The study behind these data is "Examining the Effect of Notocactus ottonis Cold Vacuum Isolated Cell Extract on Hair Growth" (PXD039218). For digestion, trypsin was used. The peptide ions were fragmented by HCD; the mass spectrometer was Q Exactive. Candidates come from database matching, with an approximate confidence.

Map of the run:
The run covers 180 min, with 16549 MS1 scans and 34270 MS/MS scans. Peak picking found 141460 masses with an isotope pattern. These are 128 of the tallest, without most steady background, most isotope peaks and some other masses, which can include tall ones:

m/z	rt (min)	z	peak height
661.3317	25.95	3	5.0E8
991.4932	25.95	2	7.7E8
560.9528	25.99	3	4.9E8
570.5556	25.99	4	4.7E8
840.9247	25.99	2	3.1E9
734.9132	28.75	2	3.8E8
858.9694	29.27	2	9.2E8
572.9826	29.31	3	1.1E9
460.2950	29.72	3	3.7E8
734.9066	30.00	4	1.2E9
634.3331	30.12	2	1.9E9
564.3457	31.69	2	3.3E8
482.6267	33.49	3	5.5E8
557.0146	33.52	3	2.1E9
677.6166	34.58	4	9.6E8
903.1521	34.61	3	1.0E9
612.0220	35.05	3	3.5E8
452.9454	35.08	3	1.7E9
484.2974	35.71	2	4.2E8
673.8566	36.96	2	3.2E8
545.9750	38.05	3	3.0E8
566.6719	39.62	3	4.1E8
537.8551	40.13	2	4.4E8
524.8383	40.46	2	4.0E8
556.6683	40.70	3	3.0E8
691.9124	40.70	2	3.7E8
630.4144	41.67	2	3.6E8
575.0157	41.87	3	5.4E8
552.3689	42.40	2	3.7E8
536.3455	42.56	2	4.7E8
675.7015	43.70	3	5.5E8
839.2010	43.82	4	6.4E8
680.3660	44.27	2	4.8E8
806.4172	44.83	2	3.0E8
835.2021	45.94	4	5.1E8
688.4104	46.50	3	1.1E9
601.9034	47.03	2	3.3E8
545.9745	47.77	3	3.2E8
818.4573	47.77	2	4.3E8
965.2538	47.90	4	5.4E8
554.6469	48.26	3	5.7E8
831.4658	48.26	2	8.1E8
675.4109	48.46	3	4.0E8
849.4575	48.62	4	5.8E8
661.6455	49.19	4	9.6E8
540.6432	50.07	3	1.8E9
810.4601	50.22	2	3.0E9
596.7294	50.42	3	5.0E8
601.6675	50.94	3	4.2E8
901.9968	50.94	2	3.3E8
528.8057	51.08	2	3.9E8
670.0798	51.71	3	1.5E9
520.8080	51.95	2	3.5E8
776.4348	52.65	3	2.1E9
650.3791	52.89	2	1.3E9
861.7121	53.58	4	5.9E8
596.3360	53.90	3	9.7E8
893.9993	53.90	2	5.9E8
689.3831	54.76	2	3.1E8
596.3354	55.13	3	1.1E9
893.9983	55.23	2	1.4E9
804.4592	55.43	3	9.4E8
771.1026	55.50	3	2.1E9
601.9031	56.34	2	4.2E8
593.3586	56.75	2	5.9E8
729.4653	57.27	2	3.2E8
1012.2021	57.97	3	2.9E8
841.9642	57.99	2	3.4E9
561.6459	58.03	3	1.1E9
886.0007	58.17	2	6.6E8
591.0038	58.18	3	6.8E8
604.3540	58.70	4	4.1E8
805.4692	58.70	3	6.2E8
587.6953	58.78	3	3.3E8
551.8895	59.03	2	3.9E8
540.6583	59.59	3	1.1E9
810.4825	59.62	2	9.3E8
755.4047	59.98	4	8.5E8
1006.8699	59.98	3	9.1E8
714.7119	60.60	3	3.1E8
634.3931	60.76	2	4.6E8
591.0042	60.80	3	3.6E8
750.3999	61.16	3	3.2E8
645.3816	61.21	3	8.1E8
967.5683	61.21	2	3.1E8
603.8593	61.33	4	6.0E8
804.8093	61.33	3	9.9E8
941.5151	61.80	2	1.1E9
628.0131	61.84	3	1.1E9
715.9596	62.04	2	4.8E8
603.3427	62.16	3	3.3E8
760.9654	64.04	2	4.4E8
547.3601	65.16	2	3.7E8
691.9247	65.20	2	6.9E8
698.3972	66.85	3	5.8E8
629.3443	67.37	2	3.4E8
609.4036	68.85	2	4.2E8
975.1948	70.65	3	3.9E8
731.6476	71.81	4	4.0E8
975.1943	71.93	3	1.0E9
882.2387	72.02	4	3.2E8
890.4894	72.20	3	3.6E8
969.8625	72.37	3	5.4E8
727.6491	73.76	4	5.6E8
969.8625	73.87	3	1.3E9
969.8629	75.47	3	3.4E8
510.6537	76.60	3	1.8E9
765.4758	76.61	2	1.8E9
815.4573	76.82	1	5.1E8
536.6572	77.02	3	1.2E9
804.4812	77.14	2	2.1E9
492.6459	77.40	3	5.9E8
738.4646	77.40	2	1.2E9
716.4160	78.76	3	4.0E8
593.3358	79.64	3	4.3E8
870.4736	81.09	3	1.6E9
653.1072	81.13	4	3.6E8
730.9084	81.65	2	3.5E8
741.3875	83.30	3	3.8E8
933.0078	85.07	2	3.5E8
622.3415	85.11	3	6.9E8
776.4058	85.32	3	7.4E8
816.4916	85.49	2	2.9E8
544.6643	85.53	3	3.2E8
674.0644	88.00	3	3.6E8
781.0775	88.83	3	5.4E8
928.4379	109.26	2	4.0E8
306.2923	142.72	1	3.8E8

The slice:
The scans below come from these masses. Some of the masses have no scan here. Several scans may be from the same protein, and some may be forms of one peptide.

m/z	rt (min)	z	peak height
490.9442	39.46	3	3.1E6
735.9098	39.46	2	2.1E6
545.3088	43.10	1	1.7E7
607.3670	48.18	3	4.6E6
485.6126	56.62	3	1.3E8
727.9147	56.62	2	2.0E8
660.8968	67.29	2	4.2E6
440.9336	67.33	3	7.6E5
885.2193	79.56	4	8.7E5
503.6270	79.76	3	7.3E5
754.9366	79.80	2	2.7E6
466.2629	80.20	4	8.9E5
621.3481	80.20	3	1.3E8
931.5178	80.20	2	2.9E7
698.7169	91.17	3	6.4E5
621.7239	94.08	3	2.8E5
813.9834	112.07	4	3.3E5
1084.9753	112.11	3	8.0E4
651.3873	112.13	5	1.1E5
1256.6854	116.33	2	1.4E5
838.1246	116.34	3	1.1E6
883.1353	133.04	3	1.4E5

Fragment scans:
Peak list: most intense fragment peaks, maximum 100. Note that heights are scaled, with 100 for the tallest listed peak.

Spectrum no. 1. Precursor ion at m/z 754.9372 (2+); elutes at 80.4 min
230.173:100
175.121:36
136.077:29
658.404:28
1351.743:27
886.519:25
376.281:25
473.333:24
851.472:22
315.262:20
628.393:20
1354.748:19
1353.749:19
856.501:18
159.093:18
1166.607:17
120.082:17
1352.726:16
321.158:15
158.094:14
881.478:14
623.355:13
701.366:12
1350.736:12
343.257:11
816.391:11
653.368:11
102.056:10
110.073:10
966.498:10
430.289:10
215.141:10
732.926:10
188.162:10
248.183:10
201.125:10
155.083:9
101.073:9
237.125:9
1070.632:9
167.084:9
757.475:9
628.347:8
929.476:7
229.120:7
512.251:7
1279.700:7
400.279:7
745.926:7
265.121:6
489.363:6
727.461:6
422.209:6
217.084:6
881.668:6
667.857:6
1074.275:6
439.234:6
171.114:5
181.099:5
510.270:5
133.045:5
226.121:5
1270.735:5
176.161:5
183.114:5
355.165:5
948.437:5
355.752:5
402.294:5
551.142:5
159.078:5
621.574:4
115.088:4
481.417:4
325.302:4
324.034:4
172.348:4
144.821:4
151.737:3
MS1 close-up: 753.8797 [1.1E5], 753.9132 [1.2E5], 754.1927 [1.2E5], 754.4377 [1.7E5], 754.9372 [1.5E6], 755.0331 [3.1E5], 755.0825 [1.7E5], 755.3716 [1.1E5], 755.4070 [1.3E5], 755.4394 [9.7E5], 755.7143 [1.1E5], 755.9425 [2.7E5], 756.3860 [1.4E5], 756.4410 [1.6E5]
Assignments:
175.121 y1 +R
439.234 y3 +TY
510.270 y4 +A
623.355 y5 +I
851.472 y7 +VE
966.498 y8 +D
1166.607 y10 +SL
343.257 b1 +(tmt)-L
430.289 b2 +S
658.404 b4 +LD
757.475 b5 +V
886.519 b6 +E
1070.632 b8 +IA
158.094 y1-NH3
321.158 y2-NH3
422.209 y3-NH3
315.262 a1
402.294 a2
745.926 precursor-H2O++
102.056 E immonium
136.077 Y immonium
230.173 tag ion
Suggested sequence: (tmt)-LSLDVEIATYR
Est. probability: 99%
Competing matches: none
From: Keratin, type II cytoskeletal 1b (Krt77, Q6IFZ6, Mus musculus) (or a close relative)

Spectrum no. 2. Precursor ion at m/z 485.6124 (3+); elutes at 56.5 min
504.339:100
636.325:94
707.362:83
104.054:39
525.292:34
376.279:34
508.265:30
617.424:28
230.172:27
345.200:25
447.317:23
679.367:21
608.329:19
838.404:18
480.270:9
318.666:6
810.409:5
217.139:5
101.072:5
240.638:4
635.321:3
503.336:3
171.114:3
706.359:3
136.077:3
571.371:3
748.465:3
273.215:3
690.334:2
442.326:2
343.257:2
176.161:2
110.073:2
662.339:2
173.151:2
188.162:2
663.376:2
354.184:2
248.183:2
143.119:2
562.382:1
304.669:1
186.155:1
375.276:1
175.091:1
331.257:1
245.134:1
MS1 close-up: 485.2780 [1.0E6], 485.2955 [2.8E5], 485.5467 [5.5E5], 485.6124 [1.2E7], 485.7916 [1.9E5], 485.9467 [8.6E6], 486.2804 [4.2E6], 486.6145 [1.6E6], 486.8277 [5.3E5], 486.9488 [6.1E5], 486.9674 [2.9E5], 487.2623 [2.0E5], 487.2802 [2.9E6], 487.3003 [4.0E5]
Assignments:
376.279 y1 +K(tmt)
447.317 y2 +A
504.339 y3 +G
617.424 y4 +L
748.465 y5 +M
345.200 b1 +(tmt)-D
508.265 b2 +Y
636.325 b3 +Q
707.362 b4 +A
838.404 b5 +M
690.334 b4-NH3
480.270 a2
608.329 a3
679.367 a4
810.409 a5
143.119 LG-CO internal
171.114 LG internal
217.139 ML-CO internal
245.134 ML internal
101.072 Q immonium
104.054 M immonium
136.077 Y immonium
230.172 tag ion
Suggested sequence: (tmt)-DYQAMLGAK(tmt)
Est. probability: 99%
Competing matches: none
From: Keratin, type II cytoskeletal 1b (Krt77, Q6IFZ6, Mus musculus) (or a close relative)

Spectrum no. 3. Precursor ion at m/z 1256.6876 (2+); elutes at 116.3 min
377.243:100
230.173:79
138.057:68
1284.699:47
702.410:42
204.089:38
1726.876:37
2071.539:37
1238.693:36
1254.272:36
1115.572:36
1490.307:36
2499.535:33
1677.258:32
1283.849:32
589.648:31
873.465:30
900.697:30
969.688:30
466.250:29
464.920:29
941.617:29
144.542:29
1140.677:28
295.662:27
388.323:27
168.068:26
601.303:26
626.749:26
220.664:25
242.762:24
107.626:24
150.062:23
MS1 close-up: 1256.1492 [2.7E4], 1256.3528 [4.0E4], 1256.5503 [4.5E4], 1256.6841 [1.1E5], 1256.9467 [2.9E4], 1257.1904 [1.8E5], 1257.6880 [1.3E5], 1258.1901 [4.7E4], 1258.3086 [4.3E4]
Assignments:
1284.699 y12
377.243 b1 +(tmt)-F
702.410 b4 +PLD
1115.572 b7 +YYS
Suggested sequence: (tmt)-FPLDYYSIPFPTPTTPLTGR
Est. probability: 60%
Competing matches: none
From: Ubiquitin-associated protein 2-like (Ubap2l, Q80X50, Mus musculus), if the peptide is right

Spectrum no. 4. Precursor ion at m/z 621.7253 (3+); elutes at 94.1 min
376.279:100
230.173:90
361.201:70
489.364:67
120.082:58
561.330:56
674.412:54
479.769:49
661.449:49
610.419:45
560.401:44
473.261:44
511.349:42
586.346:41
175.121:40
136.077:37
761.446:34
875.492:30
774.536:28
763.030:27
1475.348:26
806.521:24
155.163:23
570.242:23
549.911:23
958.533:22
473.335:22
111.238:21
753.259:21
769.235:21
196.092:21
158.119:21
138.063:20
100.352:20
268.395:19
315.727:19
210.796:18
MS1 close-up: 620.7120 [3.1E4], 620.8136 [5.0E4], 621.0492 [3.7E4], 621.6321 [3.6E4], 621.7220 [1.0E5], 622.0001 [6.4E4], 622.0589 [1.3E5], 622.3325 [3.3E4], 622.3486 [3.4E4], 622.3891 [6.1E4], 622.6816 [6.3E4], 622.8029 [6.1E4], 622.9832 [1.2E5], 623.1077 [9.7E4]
Assignments:
376.279 y1 +K(tmt)
489.364 y2 +L
560.401 y3 +A
661.449 y4 +T
774.536 y5 +I
561.330 b3 +(tmt)-SPF
674.412 b4 +I
761.446 b5 +S
875.492 b6 +N
958.533 b7-H2O
120.082 F immonium
230.173 tag ion
Suggested sequence: (tmt)-SPFISNTIITALK(tmt)
Est. probability: 99%
Competing matches: none
From: 3 beta-hydroxysteroid dehydrogenase/Delta 5-->4-isomerase type 6 (Hsd3b6, O35469, Mus musculus)

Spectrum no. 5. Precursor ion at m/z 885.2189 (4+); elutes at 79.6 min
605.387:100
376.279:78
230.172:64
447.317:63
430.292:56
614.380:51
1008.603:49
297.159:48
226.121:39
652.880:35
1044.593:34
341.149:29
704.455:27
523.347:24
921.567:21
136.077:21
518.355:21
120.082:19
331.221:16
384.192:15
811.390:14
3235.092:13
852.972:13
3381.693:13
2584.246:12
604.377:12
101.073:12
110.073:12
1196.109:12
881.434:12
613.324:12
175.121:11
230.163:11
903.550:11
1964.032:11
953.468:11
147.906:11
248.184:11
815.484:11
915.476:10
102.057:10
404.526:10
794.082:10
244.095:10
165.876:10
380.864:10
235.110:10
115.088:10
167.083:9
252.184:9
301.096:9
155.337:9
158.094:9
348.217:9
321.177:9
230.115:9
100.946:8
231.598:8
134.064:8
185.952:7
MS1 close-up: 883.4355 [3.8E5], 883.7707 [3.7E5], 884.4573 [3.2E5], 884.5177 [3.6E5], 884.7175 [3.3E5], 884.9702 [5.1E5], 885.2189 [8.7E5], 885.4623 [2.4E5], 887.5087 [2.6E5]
Assignments:
376.279 y1 +K(tmt)
447.317 y2 +A
518.355 y3 +A
605.387 y4 +S
704.455 y5 +V
1044.593 y8 +PDQ
331.221 b1 +(tmt)-T
430.292 b2 +V
614.380 b4 +PS
921.567 b7 +PPI
1008.603 b8 +S
815.484 y6-NH3
903.550 b7-H2O
226.121 PQ internal
230.115 SAA internal
244.095 EN internal
297.159 PQA internal
341.149 PDQ internal
384.192 SPQA internal
101.073 Q immonium
102.057 E immonium
230.172 tag ion
Suggested sequence: (tmt)-TVPSPPISPQALVEGENDEQSSPDQVSAAK(tmt) picked at isotope +2
Est. probability: 85%
Competing matches: none
From: E3 ubiquitin-protein ligase UBR4 (Ubr4, A2AN08, Mus musculus)

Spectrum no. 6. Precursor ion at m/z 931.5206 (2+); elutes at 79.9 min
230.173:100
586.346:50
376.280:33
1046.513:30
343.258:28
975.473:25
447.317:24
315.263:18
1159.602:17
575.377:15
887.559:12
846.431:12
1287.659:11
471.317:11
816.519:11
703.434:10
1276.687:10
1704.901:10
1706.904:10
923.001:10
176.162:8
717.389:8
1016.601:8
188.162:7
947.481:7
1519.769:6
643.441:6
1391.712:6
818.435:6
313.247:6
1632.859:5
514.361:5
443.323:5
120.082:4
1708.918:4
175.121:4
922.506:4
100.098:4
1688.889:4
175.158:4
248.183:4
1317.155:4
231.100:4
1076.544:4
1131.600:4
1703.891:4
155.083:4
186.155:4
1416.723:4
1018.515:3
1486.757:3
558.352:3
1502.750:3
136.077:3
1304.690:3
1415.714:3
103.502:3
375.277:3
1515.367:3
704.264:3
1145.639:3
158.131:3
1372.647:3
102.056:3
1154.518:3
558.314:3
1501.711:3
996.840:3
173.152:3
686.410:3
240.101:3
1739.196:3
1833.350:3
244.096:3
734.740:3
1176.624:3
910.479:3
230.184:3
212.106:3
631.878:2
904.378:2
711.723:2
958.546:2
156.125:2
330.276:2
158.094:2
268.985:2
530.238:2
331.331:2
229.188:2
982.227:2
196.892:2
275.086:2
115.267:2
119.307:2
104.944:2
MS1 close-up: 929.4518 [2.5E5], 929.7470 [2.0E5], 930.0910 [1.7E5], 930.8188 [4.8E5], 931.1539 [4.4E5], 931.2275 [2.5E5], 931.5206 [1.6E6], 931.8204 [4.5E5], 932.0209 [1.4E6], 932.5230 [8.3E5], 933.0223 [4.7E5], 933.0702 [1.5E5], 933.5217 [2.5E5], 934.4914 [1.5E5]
Assignments:
376.280 y1 +K(tmt)
447.317 y2 +A
575.377 y3 +Q
703.434 y4 +Q
816.519 y5 +L
887.559 y6 +A
1016.601 y7 +E
1145.639 y8 +E
1276.687 y9 +M
1391.712 y10 +D
1519.769 y11 +Q
343.258 b1 +(tmt)-L
471.317 b2 +Q
586.346 b3 +D
717.389 b4 +M
846.431 b5 +E
975.473 b6 +E
1046.513 b7 +A
1159.602 b8 +L
1287.659 b9 +Q
1415.714 b10 +Q
1486.757 b11 +A
686.410 y4-NH3
1502.750 y11-NH3
315.263 a1
443.323 a2
558.352 a3
818.435 a5
947.481 a6
1018.515 a7
1131.600 a8
922.506 precursor-H2O++
923.001 precursor-NH3++
244.096 QD internal
102.056 E immonium
230.173 tag ion
1416.723 b10 isotope
Suggested sequence: (tmt)-LQDMEEALQQAK(tmt)
Est. probability: 99%
Competing matches: none
From: Keratin, type II cytoskeletal 1b (Krt77, Q6IFZ6, Mus musculus) (or a close relative)

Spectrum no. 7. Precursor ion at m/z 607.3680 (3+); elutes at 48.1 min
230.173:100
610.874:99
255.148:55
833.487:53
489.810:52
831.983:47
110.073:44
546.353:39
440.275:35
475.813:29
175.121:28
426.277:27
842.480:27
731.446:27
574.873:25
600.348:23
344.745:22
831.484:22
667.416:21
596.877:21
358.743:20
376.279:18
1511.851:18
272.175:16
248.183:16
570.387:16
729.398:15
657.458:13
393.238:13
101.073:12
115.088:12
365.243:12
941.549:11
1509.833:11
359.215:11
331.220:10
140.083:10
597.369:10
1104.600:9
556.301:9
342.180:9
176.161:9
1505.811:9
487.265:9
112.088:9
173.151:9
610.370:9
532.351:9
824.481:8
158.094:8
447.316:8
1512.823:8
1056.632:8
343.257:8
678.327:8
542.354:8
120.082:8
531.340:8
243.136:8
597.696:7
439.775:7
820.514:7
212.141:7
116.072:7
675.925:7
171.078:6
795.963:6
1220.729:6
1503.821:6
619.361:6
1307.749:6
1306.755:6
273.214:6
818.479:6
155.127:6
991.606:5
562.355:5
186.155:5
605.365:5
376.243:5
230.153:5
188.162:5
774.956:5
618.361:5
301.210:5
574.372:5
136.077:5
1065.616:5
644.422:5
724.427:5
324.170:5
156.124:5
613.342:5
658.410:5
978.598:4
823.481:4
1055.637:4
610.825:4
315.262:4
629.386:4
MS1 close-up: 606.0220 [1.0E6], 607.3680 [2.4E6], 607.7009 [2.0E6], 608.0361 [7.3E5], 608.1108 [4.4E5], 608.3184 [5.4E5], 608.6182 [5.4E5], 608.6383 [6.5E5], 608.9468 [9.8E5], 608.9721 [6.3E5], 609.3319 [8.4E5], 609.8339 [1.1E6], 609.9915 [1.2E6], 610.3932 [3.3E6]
Assignments:
175.121 y1 +R
272.175 y2 +P
487.265 y4 +QS
600.348 y5 +L
729.398 y6 +E
842.480 y7 +L
941.549 y8 +V
1104.600 y9 +Y
359.215 b1 +(tmt)-E
358.743 b2++ +K(tmt)
440.275 b3++ +Y
978.598 b4 +V
489.810 b4++
546.353 b5++ +L
1220.729 b6 +E
610.874 b6++
667.416 b7++ +L
731.446 b8++ +Q
774.956 b9++ +S
823.481 b10++ +P
158.094 y1-NH3
255.148 y2-NH3
342.180 y3-NH3
824.481 y7-H2O
658.410 b7-H2O++
331.220 a1
101.073 Q immonium
112.088 R-NH3 immonium
136.077 Y immonium
230.173 tag ion
Suggested sequence: (tmt)-EK(tmt)YVLELQSPR
Est. probability: 99%
Competing matches: none
From: Isoform 2 of PDZ and LIM domain protein 7 (Pdlim7, Q3TJD7-2, Mus musculus)

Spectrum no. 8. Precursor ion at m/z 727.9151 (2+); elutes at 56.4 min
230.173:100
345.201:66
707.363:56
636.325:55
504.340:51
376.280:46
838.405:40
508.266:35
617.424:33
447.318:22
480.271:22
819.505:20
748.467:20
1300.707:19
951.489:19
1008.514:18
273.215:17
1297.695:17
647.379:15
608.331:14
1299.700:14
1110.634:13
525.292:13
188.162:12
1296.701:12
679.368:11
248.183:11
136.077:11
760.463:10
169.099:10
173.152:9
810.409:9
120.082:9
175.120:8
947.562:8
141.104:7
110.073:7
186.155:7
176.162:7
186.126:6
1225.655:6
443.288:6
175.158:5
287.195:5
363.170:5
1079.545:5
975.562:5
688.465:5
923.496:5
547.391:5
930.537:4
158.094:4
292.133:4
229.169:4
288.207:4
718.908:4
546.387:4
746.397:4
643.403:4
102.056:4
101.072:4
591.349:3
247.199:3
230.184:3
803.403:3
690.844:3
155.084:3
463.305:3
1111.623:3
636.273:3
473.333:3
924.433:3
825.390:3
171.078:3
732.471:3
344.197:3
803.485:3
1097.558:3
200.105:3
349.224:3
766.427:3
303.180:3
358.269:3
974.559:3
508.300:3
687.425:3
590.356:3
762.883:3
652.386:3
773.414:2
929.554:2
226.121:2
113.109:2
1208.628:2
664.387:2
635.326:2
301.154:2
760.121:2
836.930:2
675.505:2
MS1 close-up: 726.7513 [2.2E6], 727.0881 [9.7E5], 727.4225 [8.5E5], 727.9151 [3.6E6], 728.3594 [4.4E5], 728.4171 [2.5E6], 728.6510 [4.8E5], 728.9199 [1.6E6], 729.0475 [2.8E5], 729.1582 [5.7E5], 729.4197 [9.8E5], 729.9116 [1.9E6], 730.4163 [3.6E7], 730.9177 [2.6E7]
Same neutral mass as scan 2, at another charge and at about the same time. Shared peaks include that scan's b3, b4, b5, y1, y2, y3, y4 and y5.
Assignments:
376.280 y1 +K(tmt)
447.318 y2 +A
504.340 y3 +G
617.424 y4 +L
748.467 y5 +M
819.505 y6 +A
947.562 y7 +Q
1110.634 y8 +Y
345.201 b1 +(tmt)-D
508.266 b2 +Y
636.325 b3 +Q
707.363 b4 +A
838.405 b5 +M
951.489 b6 +L
1008.514 b7 +G
1079.545 b8 +A
358.269 y1-H2O
930.537 y7-NH3
480.271 a2
608.331 a3
679.368 a4
810.409 a5
923.496 a6
718.908 precursor-H2O++
200.105 QA internal
292.133 YQ internal
363.170 YQA internal
101.072 Q immonium
136.077 Y immonium
230.173 tag ion
Suggested sequence: (tmt)-DYQAMLGAK(tmt)
Est. probability: 99%
Competing matches: none
From: Keratin, type II cytoskeletal 1b (Krt77, Q6IFZ6, Mus musculus) (or a close relative)

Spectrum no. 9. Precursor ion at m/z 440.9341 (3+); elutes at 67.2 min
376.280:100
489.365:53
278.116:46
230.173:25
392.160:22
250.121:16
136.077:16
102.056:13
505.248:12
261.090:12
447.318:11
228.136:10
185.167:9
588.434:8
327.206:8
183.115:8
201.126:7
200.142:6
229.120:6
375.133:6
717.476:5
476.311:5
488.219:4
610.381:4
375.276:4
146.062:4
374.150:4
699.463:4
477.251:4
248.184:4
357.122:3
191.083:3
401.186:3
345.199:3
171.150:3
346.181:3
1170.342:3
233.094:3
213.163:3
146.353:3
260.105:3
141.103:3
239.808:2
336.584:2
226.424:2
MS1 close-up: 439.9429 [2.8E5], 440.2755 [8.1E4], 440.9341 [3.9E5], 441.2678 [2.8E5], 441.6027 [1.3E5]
Assignments:
376.280 y1 +K(tmt)
489.365 y2 +L
588.434 y3 +V
717.476 y4 +E
278.116 b2 +NY
392.160 b3 +N
505.248 b4 +L
699.463 y4-H2O
260.105 b2-H2O
261.090 b2-NH3
374.150 b3-H2O
375.133 b3-NH3
488.219 b4-NH3
250.121 a2
477.251 a4
185.167 LV-CO internal
200.142 NL-CO internal
201.126 VE-CO internal
213.163 LV internal
228.136 NL internal
229.120 VE internal
327.206 NLV internal
102.056 E immonium
136.077 Y immonium
230.173 tag ion
Suggested sequence: NYNLVEVLK(tmt)
Est. probability: 99%
Competing matches: none
From: Heparin cofactor 2 (Serpind1, P49182, Mus musculus)

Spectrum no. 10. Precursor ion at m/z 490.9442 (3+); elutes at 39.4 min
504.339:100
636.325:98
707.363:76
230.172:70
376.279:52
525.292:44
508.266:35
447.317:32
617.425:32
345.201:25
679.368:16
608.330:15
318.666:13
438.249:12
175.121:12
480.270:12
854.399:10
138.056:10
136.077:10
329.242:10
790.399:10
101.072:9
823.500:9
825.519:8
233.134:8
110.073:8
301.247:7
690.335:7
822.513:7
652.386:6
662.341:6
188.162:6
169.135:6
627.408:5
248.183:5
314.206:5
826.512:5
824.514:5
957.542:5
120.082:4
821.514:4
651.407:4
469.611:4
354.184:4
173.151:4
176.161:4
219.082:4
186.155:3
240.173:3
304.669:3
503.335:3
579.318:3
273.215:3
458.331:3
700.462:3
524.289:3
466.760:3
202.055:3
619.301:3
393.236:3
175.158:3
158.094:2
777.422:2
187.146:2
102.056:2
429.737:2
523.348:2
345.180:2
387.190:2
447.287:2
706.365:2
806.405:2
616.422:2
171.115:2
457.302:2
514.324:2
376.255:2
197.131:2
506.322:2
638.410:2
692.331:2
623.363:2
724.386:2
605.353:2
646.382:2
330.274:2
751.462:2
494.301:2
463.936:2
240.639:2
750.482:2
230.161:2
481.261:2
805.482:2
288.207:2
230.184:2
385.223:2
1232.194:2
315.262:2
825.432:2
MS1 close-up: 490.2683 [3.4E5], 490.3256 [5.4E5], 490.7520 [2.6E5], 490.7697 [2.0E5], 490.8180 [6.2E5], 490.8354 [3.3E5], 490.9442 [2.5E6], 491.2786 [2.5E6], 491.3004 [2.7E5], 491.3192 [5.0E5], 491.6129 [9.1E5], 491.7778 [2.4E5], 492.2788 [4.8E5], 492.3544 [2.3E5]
Against scan 8, the neutral mass is about 16.00 Da heavier. Shared peaks include scan 8's b1, b2, b3, b4, y1, y2, y3 and y4. Shifted by that mass: that scan's b5 to 854.399.
Assignments:
376.279 y1 +K(tmt)
447.317 y2 +A
504.339 y3 +G
617.425 y4 +L
345.201 b1 +(tmt)-D
508.266 b2 +Y
636.325 b3 +Q
707.363 b4 +A
854.399 b5 +M(ox)
700.462 y5-CH4SO
619.301 b3-NH3
690.335 b4-NH3
790.399 b5-CH4SO
480.270 a2
608.330 a3
679.368 a4
469.611 precursor-CH4SO+++
171.115 LG internal
219.082 AM(ox) internal
101.072 Q immonium
136.077 Y immonium
230.172 tag ion
Suggested sequence: (tmt)-DYQAM(ox)LGAK(tmt)
Est. probability: 99%
Competing matches: none
From: Keratin, type II cytoskeletal 1b (Krt77, Q6IFZ6, Mus musculus) (or a close relative)

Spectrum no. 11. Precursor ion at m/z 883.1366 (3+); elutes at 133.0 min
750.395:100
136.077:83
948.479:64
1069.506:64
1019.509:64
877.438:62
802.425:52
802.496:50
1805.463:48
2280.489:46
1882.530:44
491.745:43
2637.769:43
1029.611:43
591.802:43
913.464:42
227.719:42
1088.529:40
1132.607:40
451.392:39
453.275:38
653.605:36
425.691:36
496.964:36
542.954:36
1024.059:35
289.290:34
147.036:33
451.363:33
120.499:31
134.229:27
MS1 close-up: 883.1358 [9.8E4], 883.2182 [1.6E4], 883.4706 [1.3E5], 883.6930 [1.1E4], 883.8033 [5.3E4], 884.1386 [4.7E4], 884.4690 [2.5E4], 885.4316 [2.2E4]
Assignments:
877.438 y8
948.479 y9 +A
1019.509 y10 +A
1132.607 y11 +L
750.395 b4
913.464 b5 +Y
802.425 y7-H2O
1069.506 b7-H2O
136.077 Y immonium
Suggested sequence: (tmt)-YDELYSSLTTLLAAGSQLDTTR
Est. probability: 90%
Competing matches: none
From: E3 ubiquitin-protein ligase UBR4 (Ubr4, A2AN08, Mus musculus)

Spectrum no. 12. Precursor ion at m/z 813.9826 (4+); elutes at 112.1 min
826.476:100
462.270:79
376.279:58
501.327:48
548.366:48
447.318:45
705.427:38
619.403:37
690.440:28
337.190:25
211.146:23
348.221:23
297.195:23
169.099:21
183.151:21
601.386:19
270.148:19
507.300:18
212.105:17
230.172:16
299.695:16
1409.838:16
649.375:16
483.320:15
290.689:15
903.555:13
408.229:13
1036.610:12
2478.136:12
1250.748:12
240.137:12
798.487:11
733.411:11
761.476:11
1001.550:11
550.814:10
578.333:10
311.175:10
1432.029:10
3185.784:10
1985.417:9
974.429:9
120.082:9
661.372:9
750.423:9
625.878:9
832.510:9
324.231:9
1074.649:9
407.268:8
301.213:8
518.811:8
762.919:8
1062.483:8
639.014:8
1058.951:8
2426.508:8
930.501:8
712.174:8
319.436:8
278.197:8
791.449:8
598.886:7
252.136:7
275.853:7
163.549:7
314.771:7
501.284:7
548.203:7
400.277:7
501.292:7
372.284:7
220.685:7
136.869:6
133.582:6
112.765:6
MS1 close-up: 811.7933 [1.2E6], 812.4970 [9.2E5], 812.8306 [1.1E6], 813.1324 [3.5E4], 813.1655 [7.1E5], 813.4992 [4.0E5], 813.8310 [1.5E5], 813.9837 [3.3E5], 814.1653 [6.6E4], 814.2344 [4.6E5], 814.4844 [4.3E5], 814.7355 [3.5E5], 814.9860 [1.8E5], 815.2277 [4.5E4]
Assignments:
376.279 y1 +K(tmt)
447.318 y2 +A
548.366 y3 +T
619.403 y4 +A
690.440 y5 +A
761.476 y6 +A
832.510 y7 +A
903.555 y8 +A
1409.838 y14
705.427 y14++
301.213 b1 +(tmt)-A
400.277 b2 +V
501.327 b3 +T
826.476 b6 +PPM
1036.610 b8 +PL
1250.748 b10 +LT
483.320 b3-H2O
372.284 a2
169.099 PA internal
183.151 PL-CO internal
211.146 PL internal
212.105 PGG internal
240.137 PAA internal
252.136 TPA-H2O internal
270.148 TPA internal
311.175 PAAA internal
324.231 PLL internal
337.190 PPAA internal
408.229 PPAAA internal
507.300 PPAAAV internal
649.375 PPMPLL internal
230.172 tag ion
Suggested sequence: (tmt)-AVTPPMPLLTPATPGGLPPAAAVAAAAATAK(tmt)
Est. probability: 90%
Competing matches: none
From: Poly(U)-binding-splicing factor PUF60 (Puf60, Q3UEB3, Mus musculus)

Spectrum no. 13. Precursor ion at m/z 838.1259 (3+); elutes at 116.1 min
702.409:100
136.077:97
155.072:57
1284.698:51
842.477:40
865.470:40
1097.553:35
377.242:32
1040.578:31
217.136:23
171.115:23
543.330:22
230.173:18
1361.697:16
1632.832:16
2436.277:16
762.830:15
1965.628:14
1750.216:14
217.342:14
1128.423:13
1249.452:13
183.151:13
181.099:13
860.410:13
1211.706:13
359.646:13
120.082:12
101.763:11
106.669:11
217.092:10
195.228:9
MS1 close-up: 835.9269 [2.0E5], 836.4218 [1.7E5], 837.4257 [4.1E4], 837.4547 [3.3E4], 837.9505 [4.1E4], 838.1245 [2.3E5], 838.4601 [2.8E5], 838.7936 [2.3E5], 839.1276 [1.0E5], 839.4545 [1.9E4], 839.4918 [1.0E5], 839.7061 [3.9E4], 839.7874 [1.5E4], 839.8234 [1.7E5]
Assignments:
543.330 y5
842.477 y8 +PTT
1040.578 y10 +PT
1284.698 y12 +PF
377.242 b1 +(tmt)-F
702.409 b4 +PLD
865.470 b5 +Y
1097.553 b7-H2O
120.082 F immonium
136.077 Y immonium
230.173 tag ion
Suggested sequence: (tmt)-FPLDYYSIPFPTPTTPLTGR
Est. probability: 90%
Competing matches: none
From: Ubiquitin-associated protein 2-like (Ubap2l, Q80X50, Mus musculus)

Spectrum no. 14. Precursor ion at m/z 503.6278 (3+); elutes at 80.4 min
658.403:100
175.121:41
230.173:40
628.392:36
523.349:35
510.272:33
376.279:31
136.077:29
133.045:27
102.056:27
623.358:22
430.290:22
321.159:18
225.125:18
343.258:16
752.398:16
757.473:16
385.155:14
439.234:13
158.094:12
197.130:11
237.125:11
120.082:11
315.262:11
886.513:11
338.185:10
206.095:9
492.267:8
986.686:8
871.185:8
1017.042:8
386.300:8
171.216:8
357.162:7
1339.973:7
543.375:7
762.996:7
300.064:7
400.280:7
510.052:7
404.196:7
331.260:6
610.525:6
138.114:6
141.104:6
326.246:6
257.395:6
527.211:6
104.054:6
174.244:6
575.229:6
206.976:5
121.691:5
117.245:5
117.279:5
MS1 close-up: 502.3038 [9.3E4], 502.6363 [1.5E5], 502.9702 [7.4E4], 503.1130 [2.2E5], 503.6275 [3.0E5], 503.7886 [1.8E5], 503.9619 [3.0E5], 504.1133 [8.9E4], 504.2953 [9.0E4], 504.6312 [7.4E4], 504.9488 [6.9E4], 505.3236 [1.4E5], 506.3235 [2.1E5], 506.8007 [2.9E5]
Same neutral mass as scan 1, at another charge and at about the same time. Shared peaks include that scan's b2, b4, b5, b6, y1, y3, y4 and y5.
Assignments:
175.121 y1 +R
338.185 y2 +Y
439.234 y3 +T
510.272 y4 +A
623.358 y5 +I
752.398 y6 +E
343.258 b1 +(tmt)-L
430.290 b2 +S
543.375 b3 +L
658.403 b4 +D
757.473 b5 +V
886.513 b6 +E
158.094 y1-NH3
321.159 y2-NH3
315.262 a1
102.056 E immonium
136.077 Y immonium
230.173 tag ion
Suggested sequence: (tmt)-LSLDVEIATYR
Est. probability: 99%
Competing matches: none
From: Keratin, type II cytoskeletal 1b (Krt77, Q6IFZ6, Mus musculus) (or a close relative)

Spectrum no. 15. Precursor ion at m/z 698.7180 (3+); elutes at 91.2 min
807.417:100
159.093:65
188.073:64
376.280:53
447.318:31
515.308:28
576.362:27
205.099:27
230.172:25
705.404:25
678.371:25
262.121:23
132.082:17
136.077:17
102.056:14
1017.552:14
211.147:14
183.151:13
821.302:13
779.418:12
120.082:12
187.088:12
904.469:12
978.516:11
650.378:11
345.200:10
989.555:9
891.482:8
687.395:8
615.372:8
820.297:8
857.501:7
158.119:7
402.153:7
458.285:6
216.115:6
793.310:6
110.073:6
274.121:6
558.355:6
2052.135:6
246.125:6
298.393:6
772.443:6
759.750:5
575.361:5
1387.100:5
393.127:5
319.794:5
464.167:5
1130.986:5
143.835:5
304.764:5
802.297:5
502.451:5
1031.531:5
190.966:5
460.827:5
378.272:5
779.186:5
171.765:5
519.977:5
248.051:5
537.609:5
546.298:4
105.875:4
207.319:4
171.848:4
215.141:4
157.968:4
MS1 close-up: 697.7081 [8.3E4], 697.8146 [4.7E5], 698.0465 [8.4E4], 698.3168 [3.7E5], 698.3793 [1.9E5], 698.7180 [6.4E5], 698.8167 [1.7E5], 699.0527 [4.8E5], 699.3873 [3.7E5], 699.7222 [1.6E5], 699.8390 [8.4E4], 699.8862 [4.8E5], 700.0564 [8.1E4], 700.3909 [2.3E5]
Assignments:
376.280 y1 +K(tmt)
447.318 y2 +A
576.362 y3 +E
705.404 y4 +E
891.482 y5 +W
978.516 y6 +S
345.200 b1 +(tmt)-D
458.285 b2 +L
515.308 b3 +G
678.371 b4 +Y
807.417 b5 +E
904.469 b6 +P
1017.552 b7 +L
558.355 y3-H2O
687.395 y4-H2O
650.378 a4
779.418 a5
989.555 a7
183.151 PL-CO internal
211.147 PL internal
246.125 SW-CO internal
274.121 SW internal
102.056 E immonium
136.077 Y immonium
159.093 W immonium
230.172 tag ion
Suggested sequence: (tmt)-DLGYEPLVSWEEAK(tmt)
Est. probability: 99%
Competing matches: none
From: 3 beta-hydroxysteroid dehydrogenase/Delta 5-->4-isomerase type 6 (Hsd3b6, O35469, Mus musculus) (or a close relative)

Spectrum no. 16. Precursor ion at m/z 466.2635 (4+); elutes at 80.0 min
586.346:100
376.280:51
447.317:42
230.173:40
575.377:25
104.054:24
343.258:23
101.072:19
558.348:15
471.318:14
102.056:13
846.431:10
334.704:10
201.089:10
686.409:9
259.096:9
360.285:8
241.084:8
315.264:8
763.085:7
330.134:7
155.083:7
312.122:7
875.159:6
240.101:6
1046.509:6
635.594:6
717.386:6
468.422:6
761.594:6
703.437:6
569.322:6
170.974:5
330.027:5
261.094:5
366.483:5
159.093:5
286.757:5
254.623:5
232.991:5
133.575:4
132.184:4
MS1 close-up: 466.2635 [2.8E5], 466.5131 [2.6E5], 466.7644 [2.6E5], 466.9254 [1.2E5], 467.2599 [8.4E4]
The same neutral mass as scan 6, in a different charge state and at about the same time. Recurring here: that scan's b3, b4, b5, b7, y1, y2, y3 and y4.
Assignments:
376.280 y1 +K(tmt)
447.317 y2 +A
575.377 y3 +Q
703.437 y4 +Q
343.258 b1 +(tmt)-L
471.318 b2 +Q
586.346 b3 +D
717.386 b4 +M
846.431 b5 +E
1046.509 b7 +EA
686.409 y4-NH3
569.322 b3-NH3
315.264 a1
558.348 a3
201.089 EA internal
241.084 EE-H2O internal
259.096 EE internal
261.094 ME internal
312.122 EEA-H2O internal
330.134 EEA internal
101.072 Q immonium
102.056 E immonium
104.054 M immonium
230.173 tag ion
Suggested sequence: (tmt)-LQDMEEALQQAK(tmt)
Est. probability: 99%
Competing matches: none
From: Keratin, type II cytoskeletal 1b (Krt77, Q6IFZ6, Mus musculus) (or a close relative)

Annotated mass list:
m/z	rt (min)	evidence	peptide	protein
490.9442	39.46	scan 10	(tmt)-DYQAM(ox)LGAK(tmt)	Krt77 (or a close relative)
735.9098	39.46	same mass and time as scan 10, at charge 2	(tmt)-DYQAM(ox)LGAK(tmt)	Krt77 (or a close relative)
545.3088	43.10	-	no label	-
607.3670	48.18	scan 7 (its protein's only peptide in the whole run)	(tmt)-EK(tmt)YVLELQSPR	Pdlim7 (rests on one peptide)
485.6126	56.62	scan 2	(tmt)-DYQAMLGAK(tmt)	Krt77 (or a close relative)
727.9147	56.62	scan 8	(tmt)-DYQAMLGAK(tmt)	Krt77 (or a close relative)
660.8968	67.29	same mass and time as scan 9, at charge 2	NYNLVEVLK(tmt)	Serpind1
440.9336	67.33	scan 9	NYNLVEVLK(tmt)	Serpind1
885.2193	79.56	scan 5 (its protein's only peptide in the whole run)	(tmt)-TVPSPPISPQALVEGENDEQSSPDQVSAAK(tmt) picked at isotope +2	Ubr4 (rests on one peptide)
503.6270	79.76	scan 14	(tmt)-LSLDVEIATYR	Krt77 (or a close relative)
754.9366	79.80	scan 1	(tmt)-LSLDVEIATYR	Krt77 (or a close relative)
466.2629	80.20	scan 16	(tmt)-LQDMEEALQQAK(tmt)	Krt77 (or a close relative)
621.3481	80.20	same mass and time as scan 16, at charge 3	(tmt)-LQDMEEALQQAK(tmt)	Krt77 (or a close relative)
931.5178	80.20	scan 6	(tmt)-LQDMEEALQQAK(tmt)	Krt77 (or a close relative)
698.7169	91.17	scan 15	(tmt)-DLGYEPLVSWEEAK(tmt)	Hsd3b6 (or a close relative)
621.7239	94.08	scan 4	(tmt)-SPFISNTIITALK(tmt)	Hsd3b6
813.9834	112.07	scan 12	(tmt)-AVTPPMPLLTPATPGGLPPAAAVAAAAATAK(tmt)	Puf60
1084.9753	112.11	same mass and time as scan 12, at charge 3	(tmt)-AVTPPMPLLTPATPGGLPPAAAVAAAAATAK(tmt)	Puf60
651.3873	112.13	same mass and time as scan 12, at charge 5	(tmt)-AVTPPMPLLTPATPGGLPPAAAVAAAAATAK(tmt)	Puf60
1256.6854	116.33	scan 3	(tmt)-FPLDYYSIPFPTPTTPLTGR (uncertain)	Ubap2l, if the peptide is right
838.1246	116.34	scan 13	(tmt)-FPLDYYSIPFPTPTTPLTGR	Ubap2l
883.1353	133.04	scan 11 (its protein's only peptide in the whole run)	(tmt)-YDELYSSLTTLLAAGSQLDTTR	Ubr4 (rests on one peptide)

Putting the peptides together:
- Scans 1, 2, 6, 8, 10, 14 and 16: 3 peptides of Keratin, type II cytoskeletal 1b (Krt77, Q6IFZ6, Mus musculus). These scans cover residues 431-442 and 451-470 of its 572 residues. 1 of the peptides could also come from a close relative.
- Scans 4 and 15: 2 peptides of 3 beta-hydroxysteroid dehydrogenase/Delta 5-->4-isomerase type 6 (Hsd3b6, O35469, Mus musculus). These scans cover residues 195-207 and 337-350 of its 373 residues. 1 of the peptides could also come from a close relative.
- Scans 5 and 11: 2 peptides of E3 ubiquitin-protein ligase UBR4 (Ubr4, A2AN08, Mus musculus). These scans cover residues 205-234 and 963-984 of its 5180 residues.